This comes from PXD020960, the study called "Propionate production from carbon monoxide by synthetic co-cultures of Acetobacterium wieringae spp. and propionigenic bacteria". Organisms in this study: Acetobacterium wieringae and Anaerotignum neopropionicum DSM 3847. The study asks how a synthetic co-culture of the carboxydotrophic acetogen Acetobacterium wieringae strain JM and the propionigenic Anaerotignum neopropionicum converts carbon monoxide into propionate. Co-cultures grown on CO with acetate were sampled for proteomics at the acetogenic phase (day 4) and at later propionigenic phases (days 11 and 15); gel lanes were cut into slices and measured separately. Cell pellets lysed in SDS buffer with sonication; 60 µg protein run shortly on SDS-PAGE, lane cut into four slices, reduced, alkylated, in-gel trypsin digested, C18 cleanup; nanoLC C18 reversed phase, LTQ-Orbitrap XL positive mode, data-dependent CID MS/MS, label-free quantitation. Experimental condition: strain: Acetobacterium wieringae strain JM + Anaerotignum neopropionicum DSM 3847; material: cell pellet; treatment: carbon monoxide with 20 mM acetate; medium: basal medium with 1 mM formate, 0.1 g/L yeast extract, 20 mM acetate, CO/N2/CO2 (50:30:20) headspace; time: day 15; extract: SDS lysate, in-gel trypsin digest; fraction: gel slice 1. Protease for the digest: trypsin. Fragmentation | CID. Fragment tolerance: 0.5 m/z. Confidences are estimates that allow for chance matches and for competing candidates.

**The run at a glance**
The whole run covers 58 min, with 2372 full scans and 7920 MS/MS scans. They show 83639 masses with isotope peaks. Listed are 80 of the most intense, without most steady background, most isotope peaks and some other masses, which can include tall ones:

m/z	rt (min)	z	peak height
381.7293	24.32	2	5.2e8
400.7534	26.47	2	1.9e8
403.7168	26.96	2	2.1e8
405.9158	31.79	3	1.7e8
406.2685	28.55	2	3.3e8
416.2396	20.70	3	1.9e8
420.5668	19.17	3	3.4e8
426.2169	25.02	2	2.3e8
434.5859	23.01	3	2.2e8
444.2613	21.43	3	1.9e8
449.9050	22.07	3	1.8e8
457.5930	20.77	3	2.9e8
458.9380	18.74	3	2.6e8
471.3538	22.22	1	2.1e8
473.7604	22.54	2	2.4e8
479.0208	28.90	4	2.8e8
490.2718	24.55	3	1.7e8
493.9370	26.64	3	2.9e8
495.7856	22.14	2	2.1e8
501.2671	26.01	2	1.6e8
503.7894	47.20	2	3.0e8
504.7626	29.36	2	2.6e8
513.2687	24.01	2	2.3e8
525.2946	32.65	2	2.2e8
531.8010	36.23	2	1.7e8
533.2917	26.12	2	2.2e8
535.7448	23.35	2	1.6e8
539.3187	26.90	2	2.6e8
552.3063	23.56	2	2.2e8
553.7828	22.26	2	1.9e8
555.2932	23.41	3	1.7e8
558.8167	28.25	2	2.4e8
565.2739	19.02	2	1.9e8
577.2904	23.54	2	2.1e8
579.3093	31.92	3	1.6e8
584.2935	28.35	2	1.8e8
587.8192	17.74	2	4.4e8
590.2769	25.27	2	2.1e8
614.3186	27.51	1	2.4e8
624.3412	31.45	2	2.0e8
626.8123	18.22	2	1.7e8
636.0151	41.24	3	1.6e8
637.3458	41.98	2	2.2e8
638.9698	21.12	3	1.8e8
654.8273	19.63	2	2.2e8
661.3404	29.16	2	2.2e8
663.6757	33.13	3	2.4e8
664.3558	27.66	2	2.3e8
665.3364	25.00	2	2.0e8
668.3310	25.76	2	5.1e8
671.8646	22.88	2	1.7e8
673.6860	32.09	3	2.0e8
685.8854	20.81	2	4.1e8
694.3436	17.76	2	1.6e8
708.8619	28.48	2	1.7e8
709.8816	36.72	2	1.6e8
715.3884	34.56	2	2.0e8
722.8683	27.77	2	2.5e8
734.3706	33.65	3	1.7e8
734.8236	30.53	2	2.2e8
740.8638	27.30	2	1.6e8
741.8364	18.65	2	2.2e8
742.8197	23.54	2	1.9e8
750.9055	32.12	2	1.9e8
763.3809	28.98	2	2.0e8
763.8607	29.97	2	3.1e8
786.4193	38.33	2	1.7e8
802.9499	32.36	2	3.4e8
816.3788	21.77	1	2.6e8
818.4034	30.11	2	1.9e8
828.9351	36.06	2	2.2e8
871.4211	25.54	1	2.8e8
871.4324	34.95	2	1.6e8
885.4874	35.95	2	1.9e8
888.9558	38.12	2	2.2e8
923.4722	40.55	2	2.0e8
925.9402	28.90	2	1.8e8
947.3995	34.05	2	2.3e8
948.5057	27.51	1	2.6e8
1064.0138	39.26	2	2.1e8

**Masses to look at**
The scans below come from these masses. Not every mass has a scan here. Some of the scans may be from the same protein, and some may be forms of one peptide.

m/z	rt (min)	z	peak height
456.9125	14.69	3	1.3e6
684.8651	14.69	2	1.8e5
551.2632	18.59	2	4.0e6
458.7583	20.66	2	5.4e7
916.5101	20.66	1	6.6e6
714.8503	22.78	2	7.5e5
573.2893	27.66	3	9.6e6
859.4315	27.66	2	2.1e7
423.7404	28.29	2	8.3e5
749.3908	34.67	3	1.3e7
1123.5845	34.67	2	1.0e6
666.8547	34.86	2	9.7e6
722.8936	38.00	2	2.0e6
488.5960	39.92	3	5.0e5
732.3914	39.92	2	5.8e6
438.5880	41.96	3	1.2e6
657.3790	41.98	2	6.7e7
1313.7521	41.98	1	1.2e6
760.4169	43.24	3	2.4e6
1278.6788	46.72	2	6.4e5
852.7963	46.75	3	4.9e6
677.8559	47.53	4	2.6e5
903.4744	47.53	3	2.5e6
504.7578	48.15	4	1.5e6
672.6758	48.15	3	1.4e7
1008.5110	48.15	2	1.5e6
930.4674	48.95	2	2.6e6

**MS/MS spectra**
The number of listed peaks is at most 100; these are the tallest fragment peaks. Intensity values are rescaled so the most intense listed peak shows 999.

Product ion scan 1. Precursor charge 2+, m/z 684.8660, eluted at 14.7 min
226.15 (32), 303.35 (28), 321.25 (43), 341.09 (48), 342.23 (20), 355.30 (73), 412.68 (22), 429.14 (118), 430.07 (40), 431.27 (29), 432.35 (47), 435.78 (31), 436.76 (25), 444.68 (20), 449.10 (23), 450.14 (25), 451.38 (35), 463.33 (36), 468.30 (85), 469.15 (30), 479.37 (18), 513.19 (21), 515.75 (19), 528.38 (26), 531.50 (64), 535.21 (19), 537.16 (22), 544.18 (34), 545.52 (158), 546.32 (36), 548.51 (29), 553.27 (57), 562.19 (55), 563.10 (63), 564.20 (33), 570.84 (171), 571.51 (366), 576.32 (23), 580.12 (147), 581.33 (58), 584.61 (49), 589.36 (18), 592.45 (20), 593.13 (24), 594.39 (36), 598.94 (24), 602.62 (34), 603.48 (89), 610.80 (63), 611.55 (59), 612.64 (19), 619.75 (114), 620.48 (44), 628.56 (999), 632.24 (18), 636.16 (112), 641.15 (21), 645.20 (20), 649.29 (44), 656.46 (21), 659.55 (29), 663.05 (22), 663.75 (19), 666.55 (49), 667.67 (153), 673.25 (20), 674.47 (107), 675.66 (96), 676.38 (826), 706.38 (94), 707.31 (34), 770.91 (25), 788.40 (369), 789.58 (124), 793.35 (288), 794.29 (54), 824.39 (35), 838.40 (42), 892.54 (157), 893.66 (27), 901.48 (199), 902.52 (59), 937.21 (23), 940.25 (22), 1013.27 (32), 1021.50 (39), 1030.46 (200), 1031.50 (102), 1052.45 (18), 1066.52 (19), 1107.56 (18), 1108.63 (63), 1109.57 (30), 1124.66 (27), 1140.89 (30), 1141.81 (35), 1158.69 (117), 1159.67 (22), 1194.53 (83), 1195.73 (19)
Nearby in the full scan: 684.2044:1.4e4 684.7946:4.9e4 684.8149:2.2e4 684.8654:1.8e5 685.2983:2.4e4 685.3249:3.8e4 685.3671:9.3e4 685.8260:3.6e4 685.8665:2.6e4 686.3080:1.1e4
Peptide: LPQEINENQKR
Confidence in the match: secure, 99%
Competing matches: none in contention
Source protein: Ferrous iron transport protein B (feoB_2, A0A136WCM2, Anaerotignum neopropionicum)
Fragment assignments: 628.56 is y10^2 | 788.40 is y6 | 1030.46 is y8 | 901.48 is y7 | 570.84 is y9-H2O^2 | 545.52 is y4 | 580.12 is y9^2 | 789.58 is y6 13C | 1158.69 is y9 | 674.47 is y5 | 1031.50 is y8 13C | 468.30 is b4 | 1194.53 is b10 | 902.52 is y7 13C | 321.25 is b3-H2O | 546.32 is y4 13C | 824.39 is b7 | 469.15 is b4 13C | 303.35 is y2 | 528.38 is y4-NH3 | 1159.67 is y9 13C | 656.46 is y5-H2O | 1066.52 is b9 | 1195.73 is b10 13C

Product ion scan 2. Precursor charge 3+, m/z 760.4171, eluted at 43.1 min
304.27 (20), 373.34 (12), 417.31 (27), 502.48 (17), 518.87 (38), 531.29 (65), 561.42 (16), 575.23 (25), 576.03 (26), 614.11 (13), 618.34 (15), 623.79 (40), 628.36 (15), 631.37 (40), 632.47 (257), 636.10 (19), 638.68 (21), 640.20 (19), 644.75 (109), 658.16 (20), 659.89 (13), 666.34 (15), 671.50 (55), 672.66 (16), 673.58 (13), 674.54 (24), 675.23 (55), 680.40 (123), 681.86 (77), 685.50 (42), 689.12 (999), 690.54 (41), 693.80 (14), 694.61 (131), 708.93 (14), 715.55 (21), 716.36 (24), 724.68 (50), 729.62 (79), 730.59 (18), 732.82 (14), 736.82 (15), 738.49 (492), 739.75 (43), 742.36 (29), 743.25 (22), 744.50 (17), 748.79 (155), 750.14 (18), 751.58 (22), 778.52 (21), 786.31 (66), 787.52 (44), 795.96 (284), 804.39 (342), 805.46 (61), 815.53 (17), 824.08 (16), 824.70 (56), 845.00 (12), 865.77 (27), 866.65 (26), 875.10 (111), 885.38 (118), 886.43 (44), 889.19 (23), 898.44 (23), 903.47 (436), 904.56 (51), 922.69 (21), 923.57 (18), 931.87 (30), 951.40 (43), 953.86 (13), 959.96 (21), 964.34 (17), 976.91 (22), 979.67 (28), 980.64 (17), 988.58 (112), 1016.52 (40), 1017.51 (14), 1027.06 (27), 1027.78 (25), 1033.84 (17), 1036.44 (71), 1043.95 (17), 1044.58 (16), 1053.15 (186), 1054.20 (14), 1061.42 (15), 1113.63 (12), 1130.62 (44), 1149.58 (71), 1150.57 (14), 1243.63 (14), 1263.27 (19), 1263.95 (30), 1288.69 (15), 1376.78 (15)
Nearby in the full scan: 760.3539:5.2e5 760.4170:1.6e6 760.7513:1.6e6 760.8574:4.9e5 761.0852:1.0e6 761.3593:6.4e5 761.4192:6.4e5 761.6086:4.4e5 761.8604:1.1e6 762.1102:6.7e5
Peptide: LIQERPDAILNIVDGTNLER
Confidence in the match: secure, 99%
Competing matches: none in contention
Source protein: Ferrous iron transport protein B (feoB_2, A0A136WCM2, Anaerotignum neopropionicum)
Fragment assignments: 689.12 is b12^2 or y6 | 738.49 is b13^2 | 903.47 is y8 | 804.39 is y7 | 795.96 is b14^2 | 632.47 is y5 or b11^2 | 1053.15 is b19^2 | 885.38 is y8-H2O | 988.58 is b18^2 | 875.10 is b16^2 | 1036.44 is b9 | 1149.58 is b10 | 786.31 is y7-H2O | 531.29 is y4 | 805.46 is y7 13C | 904.56 is y8 13C | 1130.62 is y10 | 1016.52 is y9 | 518.87 is b9^2 | 1027.06 is y18^2 | 417.31 is y3 | 898.44 is y16^2 | 1017.51 is y9 13C | 1150.57 is b10 13C

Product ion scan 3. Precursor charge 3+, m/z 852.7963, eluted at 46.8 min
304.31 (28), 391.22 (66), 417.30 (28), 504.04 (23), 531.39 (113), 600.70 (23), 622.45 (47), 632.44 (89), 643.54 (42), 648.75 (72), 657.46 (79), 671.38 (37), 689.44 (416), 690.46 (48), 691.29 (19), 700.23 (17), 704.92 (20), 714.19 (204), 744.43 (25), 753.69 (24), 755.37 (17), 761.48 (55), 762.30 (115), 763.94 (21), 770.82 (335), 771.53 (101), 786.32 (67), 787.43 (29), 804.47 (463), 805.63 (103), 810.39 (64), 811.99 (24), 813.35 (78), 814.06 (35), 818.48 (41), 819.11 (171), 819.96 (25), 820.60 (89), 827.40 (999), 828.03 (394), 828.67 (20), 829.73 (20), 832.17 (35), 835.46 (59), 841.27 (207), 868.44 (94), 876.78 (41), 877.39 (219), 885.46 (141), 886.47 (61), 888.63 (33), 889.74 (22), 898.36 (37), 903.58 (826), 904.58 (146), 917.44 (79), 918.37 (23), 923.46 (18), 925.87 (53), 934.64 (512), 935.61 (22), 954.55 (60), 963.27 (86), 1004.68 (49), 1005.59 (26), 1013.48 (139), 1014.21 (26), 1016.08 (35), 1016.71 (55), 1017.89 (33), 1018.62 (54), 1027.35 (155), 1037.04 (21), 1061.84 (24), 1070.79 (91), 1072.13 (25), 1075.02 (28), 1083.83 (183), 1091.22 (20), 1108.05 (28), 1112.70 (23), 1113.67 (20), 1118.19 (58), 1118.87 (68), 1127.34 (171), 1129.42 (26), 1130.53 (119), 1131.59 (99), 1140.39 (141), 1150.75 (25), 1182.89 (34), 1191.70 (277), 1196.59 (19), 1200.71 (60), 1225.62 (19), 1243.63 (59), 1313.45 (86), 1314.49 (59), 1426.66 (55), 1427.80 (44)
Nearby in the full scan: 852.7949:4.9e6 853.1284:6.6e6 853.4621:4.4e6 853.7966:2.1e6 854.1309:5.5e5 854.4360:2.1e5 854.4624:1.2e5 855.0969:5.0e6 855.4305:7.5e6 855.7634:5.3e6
Against scan 2, the neutral mass is about 277.14 Da heavier. Shared peaks include that scan's y3, y4, y7, y8, y9, y10 and y18^2. Moved by the same mass, divided by the ion's charge: that scan's b9^2 to 657.46 (b11^2 here), b13^2 to 877.39 (b15^2 here), b14^2 to 934.64 (b16^2 here), b16^2 to 1013.48 (b18^2 here), b18^2 to 1127.34 (b20^2 here).
Peptide: NYLIQERPDAILNIVDGTNLER
Confidence in the match: probable, 90%
Competing matches: none in contention
Source protein: Ferrous iron transport protein B (feoB_2, A0A136WCM2, Anaerotignum neopropionicum)
Fragment assignments: 827.40 is b14^2 | 903.58 is y8 | 934.64 is b16^2 | 804.47 is y7 | 689.44 is y6 | 770.82 is b13^2 | 1191.70 is b21^2 | 877.39 is b15^2 | 714.19 is b12^2 | 1083.83 is y19^2 | 1127.34 is b20^2 | 1027.35 is y18^2 | 904.58 is y8 13C | 1140.39 is y20^2 | 885.46 is y8-H2O | 1013.48 is b18^2 | 1130.53 is y10 | 531.39 is y4 | 805.63 is y7 13C | 1131.59 is y10 13C | 1070.79 is b19^2 | 632.44 is y5 or b5 | 820.60 is y15^2 | 963.27 is y17^2 or b17^2 | 657.46 is b11^2 | 391.22 is b3 | 1200.71 is b10 | 761.48 is b6 | 1016.71 is y9 | 690.46 is y6 13C | 622.45 is y11^2 | 671.38 is y6-H2O | 1017.89 is y9 13C | 304.31 is y2 | 417.30 is y3 | 744.43 is b6-NH3

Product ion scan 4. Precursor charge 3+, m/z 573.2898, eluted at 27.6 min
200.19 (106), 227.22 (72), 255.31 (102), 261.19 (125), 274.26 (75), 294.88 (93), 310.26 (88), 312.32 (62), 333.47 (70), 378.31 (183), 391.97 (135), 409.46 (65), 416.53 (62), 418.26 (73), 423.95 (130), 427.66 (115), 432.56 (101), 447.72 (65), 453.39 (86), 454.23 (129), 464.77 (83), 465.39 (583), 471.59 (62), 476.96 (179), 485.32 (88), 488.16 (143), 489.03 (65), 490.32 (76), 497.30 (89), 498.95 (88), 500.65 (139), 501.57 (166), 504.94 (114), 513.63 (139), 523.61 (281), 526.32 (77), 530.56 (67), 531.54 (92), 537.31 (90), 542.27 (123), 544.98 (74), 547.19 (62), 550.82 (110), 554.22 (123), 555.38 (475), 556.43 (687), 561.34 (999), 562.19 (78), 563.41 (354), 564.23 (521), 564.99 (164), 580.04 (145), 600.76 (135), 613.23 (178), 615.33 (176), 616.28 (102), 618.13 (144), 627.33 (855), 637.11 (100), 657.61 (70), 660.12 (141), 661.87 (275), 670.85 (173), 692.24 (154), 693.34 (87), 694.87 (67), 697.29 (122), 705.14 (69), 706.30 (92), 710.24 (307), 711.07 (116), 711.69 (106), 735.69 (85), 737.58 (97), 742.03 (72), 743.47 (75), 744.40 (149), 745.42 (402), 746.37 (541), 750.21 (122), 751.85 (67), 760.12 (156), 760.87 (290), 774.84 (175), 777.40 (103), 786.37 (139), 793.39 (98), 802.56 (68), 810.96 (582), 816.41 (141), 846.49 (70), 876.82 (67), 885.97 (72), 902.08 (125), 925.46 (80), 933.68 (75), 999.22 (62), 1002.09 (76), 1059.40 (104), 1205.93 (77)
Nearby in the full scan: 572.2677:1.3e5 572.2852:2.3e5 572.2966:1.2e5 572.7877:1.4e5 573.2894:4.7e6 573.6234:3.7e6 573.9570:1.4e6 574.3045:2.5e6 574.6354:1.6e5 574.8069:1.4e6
Peptide: EAAQAALQAATQVSAC(+57.02)K
Confidence in the match: secure, 99%
Competing matches: none in contention
Source protein: Ferrous iron transport protein B (feoB_2, A0A136WCM2, Anaerotignum neopropionicum)
Fragment assignments: 627.33 is b13^2 | 465.39 is y4 | 564.23 is y5 | 378.31 is y3 | 670.85 is b14^2 | 692.24 is y6 | 660.12 is y13^2 | 454.23 is b5-NH3 or b10-H2O^2 | 542.27 is b6 | 427.66 is b9^2 | 504.94 is b11-H2O^2 | 793.39 is y7 | 706.30 is b15^2 | 693.34 is y6 13C | 925.46 is b10 | 846.49 is y8-H2O | 547.19 is y5-NH3

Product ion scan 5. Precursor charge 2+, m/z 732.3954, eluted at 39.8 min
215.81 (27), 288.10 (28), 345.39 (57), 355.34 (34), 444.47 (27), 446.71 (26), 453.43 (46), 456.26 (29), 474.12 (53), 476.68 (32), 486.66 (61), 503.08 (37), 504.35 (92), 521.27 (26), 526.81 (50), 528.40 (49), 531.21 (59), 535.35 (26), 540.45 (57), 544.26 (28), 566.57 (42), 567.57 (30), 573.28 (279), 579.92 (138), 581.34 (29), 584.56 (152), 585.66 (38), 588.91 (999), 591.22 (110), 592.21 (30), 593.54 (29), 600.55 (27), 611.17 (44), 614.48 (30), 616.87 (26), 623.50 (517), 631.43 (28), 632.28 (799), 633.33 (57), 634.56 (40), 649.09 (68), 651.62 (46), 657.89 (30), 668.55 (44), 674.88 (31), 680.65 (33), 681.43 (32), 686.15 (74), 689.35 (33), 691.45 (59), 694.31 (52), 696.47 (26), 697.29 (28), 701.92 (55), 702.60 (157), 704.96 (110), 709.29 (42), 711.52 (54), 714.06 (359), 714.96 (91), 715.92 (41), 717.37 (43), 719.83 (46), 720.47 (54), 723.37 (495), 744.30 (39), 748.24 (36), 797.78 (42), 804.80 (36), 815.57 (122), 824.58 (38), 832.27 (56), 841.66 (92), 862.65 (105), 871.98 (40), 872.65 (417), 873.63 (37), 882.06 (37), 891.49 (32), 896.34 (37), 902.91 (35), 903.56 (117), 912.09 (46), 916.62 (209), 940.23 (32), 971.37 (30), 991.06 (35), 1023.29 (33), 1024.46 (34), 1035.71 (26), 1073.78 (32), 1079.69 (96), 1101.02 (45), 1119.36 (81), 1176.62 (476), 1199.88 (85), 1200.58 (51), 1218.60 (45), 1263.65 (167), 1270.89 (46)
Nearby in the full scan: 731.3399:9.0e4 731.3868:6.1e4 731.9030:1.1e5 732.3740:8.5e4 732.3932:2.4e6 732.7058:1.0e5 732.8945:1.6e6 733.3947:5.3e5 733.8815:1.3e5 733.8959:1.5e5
Peptide: SLSPYTLEEVVAR
Confidence in the match: secure, 99%
Competing matches: none in contention
Source protein: Ferrous iron transport protein B (feoB_2, A0A136WCM2, Anaerotignum neopropionicum)
Fragment assignments: 588.91 is y10^2 | 632.28 is y11^2 | 623.50 is y11-H2O^2 | 723.37 is precursor-H2O^2 | 1176.62 is y10 | 573.28 is y5 | 916.62 is y8 | 1263.65 is y11 | 702.60 is y6 | 579.92 is y10-H2O^2 | 815.57 is y7 | 1079.69 is y9 | 1119.36 is b10 | 345.39 is y3 | 1200.58 is b11-H2O | 1218.60 is b11 | 891.49 is b8 | 631.43 is b6-H2O | 288.10 is b3 | 444.47 is y4

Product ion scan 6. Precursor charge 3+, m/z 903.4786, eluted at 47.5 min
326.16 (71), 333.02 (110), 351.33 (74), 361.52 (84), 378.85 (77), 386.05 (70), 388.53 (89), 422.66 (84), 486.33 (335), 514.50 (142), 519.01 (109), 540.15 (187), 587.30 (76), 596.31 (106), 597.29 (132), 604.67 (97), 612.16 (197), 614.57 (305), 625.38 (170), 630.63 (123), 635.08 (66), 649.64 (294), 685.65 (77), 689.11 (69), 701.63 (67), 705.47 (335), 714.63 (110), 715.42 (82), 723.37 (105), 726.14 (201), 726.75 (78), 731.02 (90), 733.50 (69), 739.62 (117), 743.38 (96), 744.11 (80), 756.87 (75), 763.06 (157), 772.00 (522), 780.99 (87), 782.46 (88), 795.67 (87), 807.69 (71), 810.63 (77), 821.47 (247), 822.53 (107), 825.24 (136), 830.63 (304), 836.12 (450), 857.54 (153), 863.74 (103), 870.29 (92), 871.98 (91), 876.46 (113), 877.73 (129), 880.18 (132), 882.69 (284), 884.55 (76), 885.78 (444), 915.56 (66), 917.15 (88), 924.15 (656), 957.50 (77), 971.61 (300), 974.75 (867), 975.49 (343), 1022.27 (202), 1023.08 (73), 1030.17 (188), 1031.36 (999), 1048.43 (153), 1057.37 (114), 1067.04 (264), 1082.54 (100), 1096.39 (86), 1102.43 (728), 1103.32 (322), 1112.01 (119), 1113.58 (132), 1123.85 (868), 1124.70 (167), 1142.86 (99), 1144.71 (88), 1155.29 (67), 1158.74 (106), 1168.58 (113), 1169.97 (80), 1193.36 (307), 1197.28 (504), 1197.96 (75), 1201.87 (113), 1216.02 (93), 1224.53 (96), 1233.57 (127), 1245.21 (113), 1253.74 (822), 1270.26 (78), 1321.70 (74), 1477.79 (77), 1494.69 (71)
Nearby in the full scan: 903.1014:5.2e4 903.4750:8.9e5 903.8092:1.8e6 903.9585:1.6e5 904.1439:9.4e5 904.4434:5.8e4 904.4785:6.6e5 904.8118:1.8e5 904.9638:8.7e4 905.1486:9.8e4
Peptide: TTLFNALTGSNQFVGNWPGVTVEKK
Confidence in the match: probable, 90%
Competing matches: none in contention
Source protein: Ferrous iron transport protein B (feoB_2, A0A136WCM2, Anaerotignum neopropionicum)
Fragment assignments: 1031.36 is y19^2 | 1123.85 is y21^2 | 974.75 is y18^2 | 1253.74 is y23^2 | 924.15 is y17^2 | 1197.28 is y22^2 | 836.12 is y23^3 | 1067.04 is y20^2 | 857.54 is y8 | 743.38 is b7-H2O or y7-NH3 | 731.02 is y13^2 | 1477.79 is b14-NH3 | 587.30 is y5-NH3 | 1494.69 is b14 | 733.50 is a7

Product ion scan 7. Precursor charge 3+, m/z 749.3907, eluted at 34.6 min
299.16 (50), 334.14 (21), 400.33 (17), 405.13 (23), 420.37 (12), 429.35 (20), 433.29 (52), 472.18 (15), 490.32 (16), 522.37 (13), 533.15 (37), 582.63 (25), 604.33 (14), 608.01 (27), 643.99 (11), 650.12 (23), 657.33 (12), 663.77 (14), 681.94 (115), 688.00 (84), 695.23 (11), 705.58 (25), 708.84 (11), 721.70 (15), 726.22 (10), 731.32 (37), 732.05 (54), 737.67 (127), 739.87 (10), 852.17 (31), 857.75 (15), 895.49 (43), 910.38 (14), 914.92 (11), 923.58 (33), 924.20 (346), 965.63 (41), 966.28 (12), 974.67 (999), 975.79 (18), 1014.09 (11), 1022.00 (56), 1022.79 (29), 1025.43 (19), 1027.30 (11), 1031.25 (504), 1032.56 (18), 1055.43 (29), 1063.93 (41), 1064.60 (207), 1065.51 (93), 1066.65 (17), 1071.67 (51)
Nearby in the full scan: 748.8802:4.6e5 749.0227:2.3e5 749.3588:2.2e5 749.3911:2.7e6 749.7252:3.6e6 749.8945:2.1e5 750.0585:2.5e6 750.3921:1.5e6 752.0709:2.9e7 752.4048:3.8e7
Relative to scan 6, this peptide measures about 462.26 Da lighter. The peaks in common include scan 6's y17^2, y18^2 and y19^2.
Peptide: NALTGSNQFVGNWPGVTVEKK
Confidence in the match: secure, 99%
Competing matches: none in contention
Source protein: Ferrous iron transport protein B (feoB_2, A0A136WCM2, Anaerotignum neopropionicum)
Fragment assignments: 974.67 is y18^2 | 1031.25 is y19^2 | 924.20 is y17^2 | 681.94 is y19-H2O^3 | 688.00 is y19^3 | 1022.00 is y19-H2O^2 | 299.16 is b3 | 895.49 is y16^2 | 965.63 is y18-H2O^2 | 852.17 is y15^2 | 608.01 is y11^2 | 650.12 is y18^3

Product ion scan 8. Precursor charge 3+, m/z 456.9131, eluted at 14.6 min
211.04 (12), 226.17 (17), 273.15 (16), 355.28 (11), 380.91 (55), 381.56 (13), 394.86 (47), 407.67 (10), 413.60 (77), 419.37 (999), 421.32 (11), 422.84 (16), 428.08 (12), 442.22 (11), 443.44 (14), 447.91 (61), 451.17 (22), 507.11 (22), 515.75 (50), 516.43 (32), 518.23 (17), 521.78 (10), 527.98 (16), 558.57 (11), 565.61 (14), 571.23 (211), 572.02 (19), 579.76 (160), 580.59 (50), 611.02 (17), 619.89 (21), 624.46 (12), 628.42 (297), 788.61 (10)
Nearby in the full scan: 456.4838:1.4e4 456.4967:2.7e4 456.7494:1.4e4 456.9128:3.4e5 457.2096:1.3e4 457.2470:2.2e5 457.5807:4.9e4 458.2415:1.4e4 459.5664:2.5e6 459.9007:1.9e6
Peptide: LPQEINENQKR
Confidence in the match: secure, 99%
Competing matches: none in contention
Source protein: Ferrous iron transport protein B (feoB_2, A0A136WCM2, Anaerotignum neopropionicum)
Fragment assignments: 419.37 is y10^3 | 628.42 is y10^2 | 571.23 is y9-H2O^2 or y9-NH3^2 | 579.76 is y9^2 | 515.75 is y8^2 | 394.86 is y6^2

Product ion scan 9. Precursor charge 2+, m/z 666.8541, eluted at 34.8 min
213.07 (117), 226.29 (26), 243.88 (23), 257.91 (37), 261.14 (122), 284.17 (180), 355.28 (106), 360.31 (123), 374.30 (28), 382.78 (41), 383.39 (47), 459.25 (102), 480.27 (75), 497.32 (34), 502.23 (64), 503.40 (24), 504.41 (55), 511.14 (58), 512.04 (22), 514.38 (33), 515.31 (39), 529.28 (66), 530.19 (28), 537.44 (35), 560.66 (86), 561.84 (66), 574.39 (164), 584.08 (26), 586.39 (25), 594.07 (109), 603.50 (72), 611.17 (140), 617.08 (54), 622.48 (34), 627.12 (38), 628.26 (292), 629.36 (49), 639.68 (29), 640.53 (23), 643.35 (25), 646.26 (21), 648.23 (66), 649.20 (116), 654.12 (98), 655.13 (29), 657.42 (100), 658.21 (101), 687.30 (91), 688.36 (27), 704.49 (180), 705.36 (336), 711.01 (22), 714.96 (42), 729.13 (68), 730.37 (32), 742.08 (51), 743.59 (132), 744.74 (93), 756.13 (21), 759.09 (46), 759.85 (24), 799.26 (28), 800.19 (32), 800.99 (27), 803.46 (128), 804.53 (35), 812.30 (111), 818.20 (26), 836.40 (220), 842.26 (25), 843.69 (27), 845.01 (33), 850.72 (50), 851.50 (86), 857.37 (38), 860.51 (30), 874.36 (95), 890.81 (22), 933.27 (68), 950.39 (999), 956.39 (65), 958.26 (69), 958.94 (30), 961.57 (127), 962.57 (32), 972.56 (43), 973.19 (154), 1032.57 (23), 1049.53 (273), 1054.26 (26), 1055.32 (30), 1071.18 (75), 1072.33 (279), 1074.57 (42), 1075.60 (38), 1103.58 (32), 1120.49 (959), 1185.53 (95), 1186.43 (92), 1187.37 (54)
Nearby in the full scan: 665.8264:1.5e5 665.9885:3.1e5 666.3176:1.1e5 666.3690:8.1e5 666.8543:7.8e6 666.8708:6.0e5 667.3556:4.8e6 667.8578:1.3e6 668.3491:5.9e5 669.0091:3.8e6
Peptide: VIAVNMMDVVNK
Confidence in the match: secure, 99%
Competing matches: none in contention
Source protein: Ferrous iron transport protein B (feoB_2, A0A136WCM2, Anaerotignum neopropionicum)
Fragment assignments: 950.39 is y8 | 1120.49 is y10 | 705.36 is y6 | 628.26 is b6 | 1049.53 is y9 | 836.40 is y7 | 284.17 is b3 | 574.39 is y5 | 360.31 is y3 | 261.14 is y2 | 213.07 is b2 | 355.28 is a4 | 459.25 is y4 | 874.36 is b8 | 687.30 is y6-H2O | 560.66 is y10^2 | 480.27 is b5-NH3 | 956.39 is b9-NH3 | 629.36 is b6 13C | 857.37 is b8-NH3 | 497.32 is b5 | 1103.58 is y10-NH3

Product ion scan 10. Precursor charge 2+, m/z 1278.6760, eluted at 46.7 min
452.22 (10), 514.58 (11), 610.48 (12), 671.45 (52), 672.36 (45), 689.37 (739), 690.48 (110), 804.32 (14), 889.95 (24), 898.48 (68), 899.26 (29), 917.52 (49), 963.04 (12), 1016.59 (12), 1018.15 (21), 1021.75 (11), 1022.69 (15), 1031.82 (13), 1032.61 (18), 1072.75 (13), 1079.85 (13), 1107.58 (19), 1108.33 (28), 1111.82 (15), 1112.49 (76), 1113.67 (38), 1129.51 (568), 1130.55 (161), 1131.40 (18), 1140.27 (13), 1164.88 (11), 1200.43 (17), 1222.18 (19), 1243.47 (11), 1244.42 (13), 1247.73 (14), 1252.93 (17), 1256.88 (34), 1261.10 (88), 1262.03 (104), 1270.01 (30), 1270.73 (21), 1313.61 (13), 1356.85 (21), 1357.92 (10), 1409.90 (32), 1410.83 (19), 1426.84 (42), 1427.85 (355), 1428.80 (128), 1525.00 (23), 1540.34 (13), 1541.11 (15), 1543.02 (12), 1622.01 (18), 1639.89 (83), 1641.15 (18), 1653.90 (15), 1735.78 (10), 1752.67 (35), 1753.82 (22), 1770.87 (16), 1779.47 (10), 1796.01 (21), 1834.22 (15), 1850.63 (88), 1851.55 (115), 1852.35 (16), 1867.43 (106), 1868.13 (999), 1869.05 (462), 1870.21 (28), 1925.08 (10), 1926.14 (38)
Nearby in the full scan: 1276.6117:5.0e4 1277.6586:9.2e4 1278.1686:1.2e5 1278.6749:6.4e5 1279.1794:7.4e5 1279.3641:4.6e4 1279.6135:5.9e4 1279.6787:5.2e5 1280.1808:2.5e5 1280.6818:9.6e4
Peptide: NYLIQERPDAILNIVDGTNLER
Confidence in the match: secure, 99%
Competing matches: none in contention
Source protein: Ferrous iron transport protein B (feoB_2, A0A136WCM2, Anaerotignum neopropionicum)
Fragment assignments: 1868.13 is b16 | 689.37 is y6 | 1129.51 is b9 | 1869.05 is b16 13C | 1427.85 is y13 | 1428.80 is y13 13C | 690.48 is y6 13C | 1639.89 is y15 | 898.48 is y16^2 | 671.45 is y6-H2O | 917.52 is b7 | 1426.84 is b12 | 1525.00 is y14-H2O | 1796.01 is y16 | 1018.15 is y18-H2O^2 | 1356.85 is y12 | 1357.92 is y12 13C

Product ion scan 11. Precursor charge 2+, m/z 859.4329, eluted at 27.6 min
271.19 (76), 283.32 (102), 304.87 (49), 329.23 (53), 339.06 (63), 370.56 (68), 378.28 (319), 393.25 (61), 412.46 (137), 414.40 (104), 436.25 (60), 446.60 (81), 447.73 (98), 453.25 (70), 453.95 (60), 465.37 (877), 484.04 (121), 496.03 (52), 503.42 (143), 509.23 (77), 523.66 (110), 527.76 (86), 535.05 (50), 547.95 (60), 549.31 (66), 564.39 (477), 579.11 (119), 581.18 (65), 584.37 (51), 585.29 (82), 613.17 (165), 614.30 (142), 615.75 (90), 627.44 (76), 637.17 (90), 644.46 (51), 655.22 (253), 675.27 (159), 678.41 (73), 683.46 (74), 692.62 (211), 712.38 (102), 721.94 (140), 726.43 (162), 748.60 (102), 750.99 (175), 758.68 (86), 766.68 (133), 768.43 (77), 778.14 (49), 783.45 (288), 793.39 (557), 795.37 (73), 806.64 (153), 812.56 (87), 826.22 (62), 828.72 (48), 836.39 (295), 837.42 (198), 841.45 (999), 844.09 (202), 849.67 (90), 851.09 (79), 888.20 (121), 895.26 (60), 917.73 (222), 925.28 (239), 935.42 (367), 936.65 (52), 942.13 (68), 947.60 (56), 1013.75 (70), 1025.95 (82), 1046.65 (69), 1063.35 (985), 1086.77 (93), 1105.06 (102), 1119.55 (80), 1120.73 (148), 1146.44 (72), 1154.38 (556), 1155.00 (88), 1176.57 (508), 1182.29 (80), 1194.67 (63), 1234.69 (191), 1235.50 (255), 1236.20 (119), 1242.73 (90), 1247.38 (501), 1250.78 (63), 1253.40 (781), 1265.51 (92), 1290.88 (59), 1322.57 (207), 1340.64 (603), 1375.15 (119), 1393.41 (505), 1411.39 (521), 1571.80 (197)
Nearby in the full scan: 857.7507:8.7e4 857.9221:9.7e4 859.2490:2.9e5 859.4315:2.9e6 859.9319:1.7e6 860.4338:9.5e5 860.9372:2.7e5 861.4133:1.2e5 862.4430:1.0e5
The same neutral mass as scan 4, at another charge and at about the same time. Shared peaks include scan 4's b10, y3, y4, y5 and y7.
Peptide: EAAQAALQAATQVSAC(+57.02)K
Confidence in the match: secure, 99%
Competing matches: none in contention
Source protein: Ferrous iron transport protein B (feoB_2, A0A136WCM2, Anaerotignum neopropionicum)
Fragment assignments: 1063.35 is y10 | 465.37 is y4 | 1253.40 is b13 | 1340.64 is b14 | 793.39 is y7 | 1154.38 is b12 | 1176.57 is y11 | 1247.38 is y12 | 564.39 is y5 | 935.42 is y9 | 378.28 is y3 | 836.39 is b9-H2O | 783.45 is b8 | 1235.50 is b13-H2O | 655.22 is b7 | 925.28 is b10 | 1322.57 is b14-H2O | 837.42 is b9-H2O 13C | 1571.80 is b16 | 675.27 is y6-NH3 | 637.17 is b7-H2O | 627.44 is a7 | 453.25 is b5-H2O

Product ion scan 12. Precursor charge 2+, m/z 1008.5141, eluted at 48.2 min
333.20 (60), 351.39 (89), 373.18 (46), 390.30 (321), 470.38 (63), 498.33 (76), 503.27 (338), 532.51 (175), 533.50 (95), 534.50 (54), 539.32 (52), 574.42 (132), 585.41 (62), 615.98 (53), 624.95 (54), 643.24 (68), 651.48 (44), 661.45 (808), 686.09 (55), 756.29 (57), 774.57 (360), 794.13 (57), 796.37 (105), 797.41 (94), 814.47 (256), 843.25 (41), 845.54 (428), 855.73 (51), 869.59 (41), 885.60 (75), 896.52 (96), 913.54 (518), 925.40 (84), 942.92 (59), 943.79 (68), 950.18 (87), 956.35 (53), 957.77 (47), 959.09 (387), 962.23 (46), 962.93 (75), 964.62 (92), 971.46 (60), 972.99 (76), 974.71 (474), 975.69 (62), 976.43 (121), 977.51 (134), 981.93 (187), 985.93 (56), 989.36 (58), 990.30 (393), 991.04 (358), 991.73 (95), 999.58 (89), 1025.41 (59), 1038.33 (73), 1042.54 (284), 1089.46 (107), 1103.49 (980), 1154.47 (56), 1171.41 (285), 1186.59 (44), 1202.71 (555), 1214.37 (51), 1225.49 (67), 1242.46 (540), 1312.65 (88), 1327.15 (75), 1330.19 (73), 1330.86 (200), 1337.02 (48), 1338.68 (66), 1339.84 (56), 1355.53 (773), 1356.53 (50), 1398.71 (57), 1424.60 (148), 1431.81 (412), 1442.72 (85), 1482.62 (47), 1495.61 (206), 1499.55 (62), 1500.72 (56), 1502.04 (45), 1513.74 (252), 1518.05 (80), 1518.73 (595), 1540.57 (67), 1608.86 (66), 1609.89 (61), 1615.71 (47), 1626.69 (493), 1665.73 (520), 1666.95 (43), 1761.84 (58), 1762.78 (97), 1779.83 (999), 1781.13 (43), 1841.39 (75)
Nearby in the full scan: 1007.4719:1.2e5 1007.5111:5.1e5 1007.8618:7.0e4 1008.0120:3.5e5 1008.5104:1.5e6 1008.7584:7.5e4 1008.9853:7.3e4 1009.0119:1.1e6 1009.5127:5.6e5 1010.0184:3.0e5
Peptide: VHNFSTQVEEALSAITNR
Confidence in the match: secure, 99%
Competing matches: none in contention
Source protein: Ferrous iron transport protein B (feoB_2, A0A136WCM2, Anaerotignum neopropionicum)
Fragment assignments: 1779.83 is y16 | 1103.49 is y10 | 661.45 is y6 | 1355.53 is b12 | 1518.73 is y14 | 1202.71 is y11 | 1242.46 is b11 | 1665.73 is y15 | 913.54 is b8 | 1626.69 is b15 | 974.71 is y9 | 845.54 is y8 | 1431.81 is y13 | 959.09 is y17^2 | 774.57 is y7 | 503.27 is y4 | 390.30 is y3 | 1171.41 is b10 | 1042.54 is b9 | 814.47 is b7 | 1513.74 is b14 | 1495.61 is b14-H2O | 1330.86 is y12 | 1424.60 is b13-H2O | 574.42 is y5 | 796.37 is b7-H2O | 1762.78 is y16-NH3 | 896.52 is b8-NH3 | 999.58 is precursor-H2O^2 | 351.39 is b3 | 1312.65 is y12-H2O | 950.18 is y17-H2O^2 | 1442.72 is b13 | 498.33 is b4 | 885.60 is a8 | 1225.49 is b11-NH3 | 1338.68 is b12-NH3 | 1608.86 is b15-H2O | 470.38 is a4 | 585.41 is b5 | 975.69 is y9 13C | 333.20 is b3-H2O | 1025.41 is b9-NH3 | 1761.84 is y16-H2O | 1339.84 is b12-NH3 13C | 1154.47 is b10-NH3 | 1356.53 is b12 13C | 373.18 is y3-NH3

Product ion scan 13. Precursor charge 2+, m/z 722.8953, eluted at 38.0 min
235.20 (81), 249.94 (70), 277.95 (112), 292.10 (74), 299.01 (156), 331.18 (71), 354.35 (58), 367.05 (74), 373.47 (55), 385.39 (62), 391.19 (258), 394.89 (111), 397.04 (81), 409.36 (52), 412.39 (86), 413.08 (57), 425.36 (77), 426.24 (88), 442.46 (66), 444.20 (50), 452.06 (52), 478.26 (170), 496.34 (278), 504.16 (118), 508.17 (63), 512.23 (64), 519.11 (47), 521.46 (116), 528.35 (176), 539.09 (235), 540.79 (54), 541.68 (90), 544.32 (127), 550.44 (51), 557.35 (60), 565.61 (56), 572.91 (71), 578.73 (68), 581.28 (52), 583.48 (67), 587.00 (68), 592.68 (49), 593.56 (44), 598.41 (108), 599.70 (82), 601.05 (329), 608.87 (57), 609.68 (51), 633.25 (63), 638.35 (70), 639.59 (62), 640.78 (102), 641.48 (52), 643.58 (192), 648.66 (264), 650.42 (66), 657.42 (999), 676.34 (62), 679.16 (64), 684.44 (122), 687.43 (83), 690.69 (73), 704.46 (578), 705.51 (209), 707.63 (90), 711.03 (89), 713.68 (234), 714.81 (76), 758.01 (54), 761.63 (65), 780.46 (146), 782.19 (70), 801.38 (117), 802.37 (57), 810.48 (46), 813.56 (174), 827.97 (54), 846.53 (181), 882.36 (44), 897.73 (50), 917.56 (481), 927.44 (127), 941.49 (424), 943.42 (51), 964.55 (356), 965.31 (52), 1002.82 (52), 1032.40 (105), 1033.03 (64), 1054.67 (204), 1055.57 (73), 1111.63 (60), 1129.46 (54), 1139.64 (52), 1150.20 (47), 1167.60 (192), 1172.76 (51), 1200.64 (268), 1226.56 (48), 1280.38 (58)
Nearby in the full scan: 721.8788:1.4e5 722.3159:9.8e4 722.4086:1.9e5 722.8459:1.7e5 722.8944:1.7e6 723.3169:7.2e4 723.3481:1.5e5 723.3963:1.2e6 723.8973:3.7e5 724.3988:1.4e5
Relative to scan 10, this peptide measures about 1111.56 Da lighter. The peaks in common include that scan's b7. Moved by the same mass: that scan's y15 to 528.35 (y5 here), y16 to 684.44 (y6 here).
Peptide: NYLIQERPDAIL
Confidence in the match: secure, 99%
Competing matches: none in contention
Source protein: Ferrous iron transport protein B (feoB_2, A0A136WCM2, Anaerotignum neopropionicum)
Fragment assignments: 657.42 is b11^2 | 917.56 is b7 | 941.49 is y8 | 601.05 is b10^2 | 1200.64 is b10 | 391.19 is b3 | 1054.67 is y9 | 1167.60 is y10 | 528.35 is y5 | 813.56 is y7 | 684.44 is y6 | 1055.57 is y9 13C | 1111.63 is b9-H2O

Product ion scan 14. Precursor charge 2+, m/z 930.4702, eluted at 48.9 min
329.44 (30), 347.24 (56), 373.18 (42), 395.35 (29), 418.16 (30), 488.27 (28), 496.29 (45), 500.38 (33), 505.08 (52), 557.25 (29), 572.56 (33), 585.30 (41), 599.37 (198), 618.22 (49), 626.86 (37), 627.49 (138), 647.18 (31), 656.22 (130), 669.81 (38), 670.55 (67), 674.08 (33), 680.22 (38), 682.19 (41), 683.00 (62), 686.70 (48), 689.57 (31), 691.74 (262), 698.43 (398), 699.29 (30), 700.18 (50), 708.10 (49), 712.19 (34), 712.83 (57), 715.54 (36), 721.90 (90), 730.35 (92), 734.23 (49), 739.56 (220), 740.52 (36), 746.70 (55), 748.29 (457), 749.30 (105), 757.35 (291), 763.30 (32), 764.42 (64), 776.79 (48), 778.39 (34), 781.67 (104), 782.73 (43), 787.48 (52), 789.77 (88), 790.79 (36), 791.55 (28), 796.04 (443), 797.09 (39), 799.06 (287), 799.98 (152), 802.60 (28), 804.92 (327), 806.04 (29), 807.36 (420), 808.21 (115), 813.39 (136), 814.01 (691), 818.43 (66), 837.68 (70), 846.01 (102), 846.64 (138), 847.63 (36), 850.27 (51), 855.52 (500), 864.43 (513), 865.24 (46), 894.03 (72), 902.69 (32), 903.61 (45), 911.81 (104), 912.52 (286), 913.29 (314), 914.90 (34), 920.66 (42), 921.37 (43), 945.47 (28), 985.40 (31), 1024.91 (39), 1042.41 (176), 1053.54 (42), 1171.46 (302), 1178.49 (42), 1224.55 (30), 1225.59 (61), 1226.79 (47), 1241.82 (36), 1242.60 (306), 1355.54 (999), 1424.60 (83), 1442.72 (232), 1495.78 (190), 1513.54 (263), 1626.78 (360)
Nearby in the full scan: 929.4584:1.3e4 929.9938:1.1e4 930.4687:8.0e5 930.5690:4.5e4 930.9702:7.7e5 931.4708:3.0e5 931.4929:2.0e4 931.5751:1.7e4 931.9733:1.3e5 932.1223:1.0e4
Relative to scan 12, this peptide measures about 156.09 Da lighter. Recurring here: scan 12's b8, b9, b10, b11, b12, b13, b14 and b15. Shifted by that mass: scan 12's y4 to 347.24 (y3 here), y5 to 418.16 (y4 here), y6 to 505.08 (y5 here), y7 to 618.22 (y6 here), y9 to 818.43 (y8 here).
Peptide: VHNFSTQVEEALSAITN
Confidence in the match: probable, 90%
Competing matches: none in contention
Source protein: Ferrous iron transport protein B (feoB_2, A0A136WCM2, Anaerotignum neopropionicum)
Fragment assignments: 1355.54 is b12 | 814.01 is b15^2 or b7 | 864.43 is b16^2 | 1626.78 is b15 | 913.29 is b8 | 1242.60 is b11 | 1171.46 is b10 | 757.35 is b14^2 | 1513.54 is b14 | 1442.72 is b13 | 1495.78 is b14-H2O | 1042.41 is b9 | 721.90 is b13^2 | 1424.60 is b13-H2O | 818.43 is y8 | 1225.59 is b11-NH3 | 347.24 is y3 | 505.08 is y5 | 618.22 is y6 | 1226.79 is b11-NH3 13C | 585.30 is b5 | 1224.55 is b11-H2O | 418.16 is y4 | 557.25 is a5

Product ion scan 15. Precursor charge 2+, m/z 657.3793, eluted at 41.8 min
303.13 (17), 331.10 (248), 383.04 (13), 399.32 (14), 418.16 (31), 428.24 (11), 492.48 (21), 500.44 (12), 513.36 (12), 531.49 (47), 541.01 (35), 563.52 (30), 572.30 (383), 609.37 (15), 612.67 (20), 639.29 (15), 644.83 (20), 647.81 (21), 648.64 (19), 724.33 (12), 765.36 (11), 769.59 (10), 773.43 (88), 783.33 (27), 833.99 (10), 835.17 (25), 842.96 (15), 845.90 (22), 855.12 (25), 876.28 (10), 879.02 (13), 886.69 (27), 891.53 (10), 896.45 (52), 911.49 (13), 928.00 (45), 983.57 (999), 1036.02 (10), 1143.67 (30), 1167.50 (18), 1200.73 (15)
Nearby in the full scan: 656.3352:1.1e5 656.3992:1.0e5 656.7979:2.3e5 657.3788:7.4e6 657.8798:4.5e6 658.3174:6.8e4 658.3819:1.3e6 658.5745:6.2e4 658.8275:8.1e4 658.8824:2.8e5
Peptide: LGC(+57.02)PILEISALK
Confidence in the match: secure, 99%
Competing matches: none in contention
Source protein: Ferrous iron transport protein B (feoB_2, A0A136WCM2, Anaerotignum neopropionicum)
Fragment assignments: 983.57 is y9 | 572.30 is y10^2 | 331.10 is b3 or y3 | 773.43 is y7 | 896.45 is b8 | 531.49 is y5 | 541.01 is b5 | 418.16 is y4 | 563.52 is y10-H2O^2 | 1143.67 is y10 | 783.33 is b7 | 886.69 is y8 | 492.48 is y9^2

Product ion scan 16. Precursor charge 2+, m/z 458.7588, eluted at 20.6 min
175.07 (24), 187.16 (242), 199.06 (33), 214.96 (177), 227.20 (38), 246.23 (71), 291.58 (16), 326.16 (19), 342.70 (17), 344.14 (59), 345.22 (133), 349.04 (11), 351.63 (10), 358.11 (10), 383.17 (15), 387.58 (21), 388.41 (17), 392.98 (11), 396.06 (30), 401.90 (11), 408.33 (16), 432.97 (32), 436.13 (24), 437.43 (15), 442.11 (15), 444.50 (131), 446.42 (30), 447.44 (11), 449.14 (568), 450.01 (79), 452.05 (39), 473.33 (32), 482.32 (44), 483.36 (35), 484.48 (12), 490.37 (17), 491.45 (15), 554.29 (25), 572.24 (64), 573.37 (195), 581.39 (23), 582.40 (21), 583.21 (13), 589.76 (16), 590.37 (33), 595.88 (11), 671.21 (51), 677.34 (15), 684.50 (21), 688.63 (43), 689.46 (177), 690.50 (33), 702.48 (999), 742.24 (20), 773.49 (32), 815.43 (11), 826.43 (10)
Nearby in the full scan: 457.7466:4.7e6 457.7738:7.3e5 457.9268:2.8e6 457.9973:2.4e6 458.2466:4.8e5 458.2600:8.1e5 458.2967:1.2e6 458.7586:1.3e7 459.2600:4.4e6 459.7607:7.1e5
Against scan 5, the neutral mass is about 547.27 Da lighter. Recurring here: scan 5's y3, y4, y5 and y6. Moved by the same mass: scan 5's b8 to 344.14 (b3 here), b10 to 572.24 (b5 here), b11 to 671.21 (b6 here).
Peptide: TLEEVVAR
Confidence in the match: secure, 99%
Competing matches: none in contention
Source protein: Ferrous iron transport protein B (feoB_2, A0A136WCM2, Anaerotignum neopropionicum)
Fragment assignments: 702.48 is y6 | 187.16 is a2 | 573.37 is y5 | 214.96 is b2 | 345.22 is y3 | 444.50 is y4 | 246.23 is y2 | 572.24 is b5 | 344.14 is b3 | 671.21 is b6 | 473.33 is b4 | 554.29 is b5-H2O | 175.07 is y1 | 684.50 is y6-H2O | 742.24 is b7

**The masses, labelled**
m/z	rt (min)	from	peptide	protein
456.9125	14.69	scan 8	LPQEINENQKR	Ferrous iron transport protein B (A0A136WCM2)
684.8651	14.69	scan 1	LPQEINENQKR	Ferrous iron transport protein B (A0A136WCM2)
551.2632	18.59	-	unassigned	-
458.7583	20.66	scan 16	TLEEVVAR	Ferrous iron transport protein B (A0A136WCM2)
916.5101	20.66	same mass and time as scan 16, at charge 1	TLEEVVAR	Ferrous iron transport protein B (A0A136WCM2)
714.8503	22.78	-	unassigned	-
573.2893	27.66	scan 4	EAAQAALQAATQVSAC(+57.02)K	Ferrous iron transport protein B (A0A136WCM2)
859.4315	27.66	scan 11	EAAQAALQAATQVSAC(+57.02)K	Ferrous iron transport protein B (A0A136WCM2)
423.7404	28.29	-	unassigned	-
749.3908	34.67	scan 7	NALTGSNQFVGNWPGVTVEKK	Ferrous iron transport protein B (A0A136WCM2)
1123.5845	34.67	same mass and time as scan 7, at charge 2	NALTGSNQFVGNWPGVTVEKK	Ferrous iron transport protein B (A0A136WCM2)
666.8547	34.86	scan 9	VIAVNMMDVVNK	Ferrous iron transport protein B (A0A136WCM2)
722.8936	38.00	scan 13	NYLIQERPDAIL	Ferrous iron transport protein B (A0A136WCM2)
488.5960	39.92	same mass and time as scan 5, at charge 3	SLSPYTLEEVVAR	Ferrous iron transport protein B (A0A136WCM2)
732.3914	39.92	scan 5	SLSPYTLEEVVAR	Ferrous iron transport protein B (A0A136WCM2)
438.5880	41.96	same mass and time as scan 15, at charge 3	LGC(+57.02)PILEISALK	Ferrous iron transport protein B (A0A136WCM2)
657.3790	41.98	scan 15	LGC(+57.02)PILEISALK	Ferrous iron transport protein B (A0A136WCM2)
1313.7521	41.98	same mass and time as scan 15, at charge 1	LGC(+57.02)PILEISALK	Ferrous iron transport protein B (A0A136WCM2)
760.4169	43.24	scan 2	LIQERPDAILNIVDGTNLER	Ferrous iron transport protein B (A0A136WCM2)
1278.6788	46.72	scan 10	NYLIQERPDAILNIVDGTNLER	Ferrous iron transport protein B (A0A136WCM2)
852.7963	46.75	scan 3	NYLIQERPDAILNIVDGTNLER	Ferrous iron transport protein B (A0A136WCM2)
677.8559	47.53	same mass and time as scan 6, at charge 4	TTLFNALTGSNQFVGNWPGVTVEKK	Ferrous iron transport protein B (A0A136WCM2)
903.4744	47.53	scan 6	TTLFNALTGSNQFVGNWPGVTVEKK	Ferrous iron transport protein B (A0A136WCM2)
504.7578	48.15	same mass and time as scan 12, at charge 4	VHNFSTQVEEALSAITNR	Ferrous iron transport protein B (A0A136WCM2)
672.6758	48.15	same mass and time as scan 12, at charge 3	VHNFSTQVEEALSAITNR	Ferrous iron transport protein B (A0A136WCM2)
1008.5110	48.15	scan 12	VHNFSTQVEEALSAITNR	Ferrous iron transport protein B (A0A136WCM2)
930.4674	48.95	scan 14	VHNFSTQVEEALSAITN	Ferrous iron transport protein B (A0A136WCM2)

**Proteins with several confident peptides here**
- Scans 1, 2, 3, 4, 5, 6, 7, 8, 9, 10, 11, 12, 13, 14, 15 and 16: 13 peptides of Ferrous iron transport protein B (feoB_2, A0A136WCM2, Anaerotignum neopropionicum). These scans cover residues 16-40, 60-94, 110-121, 135-146 and 152-197 of its 722 residues.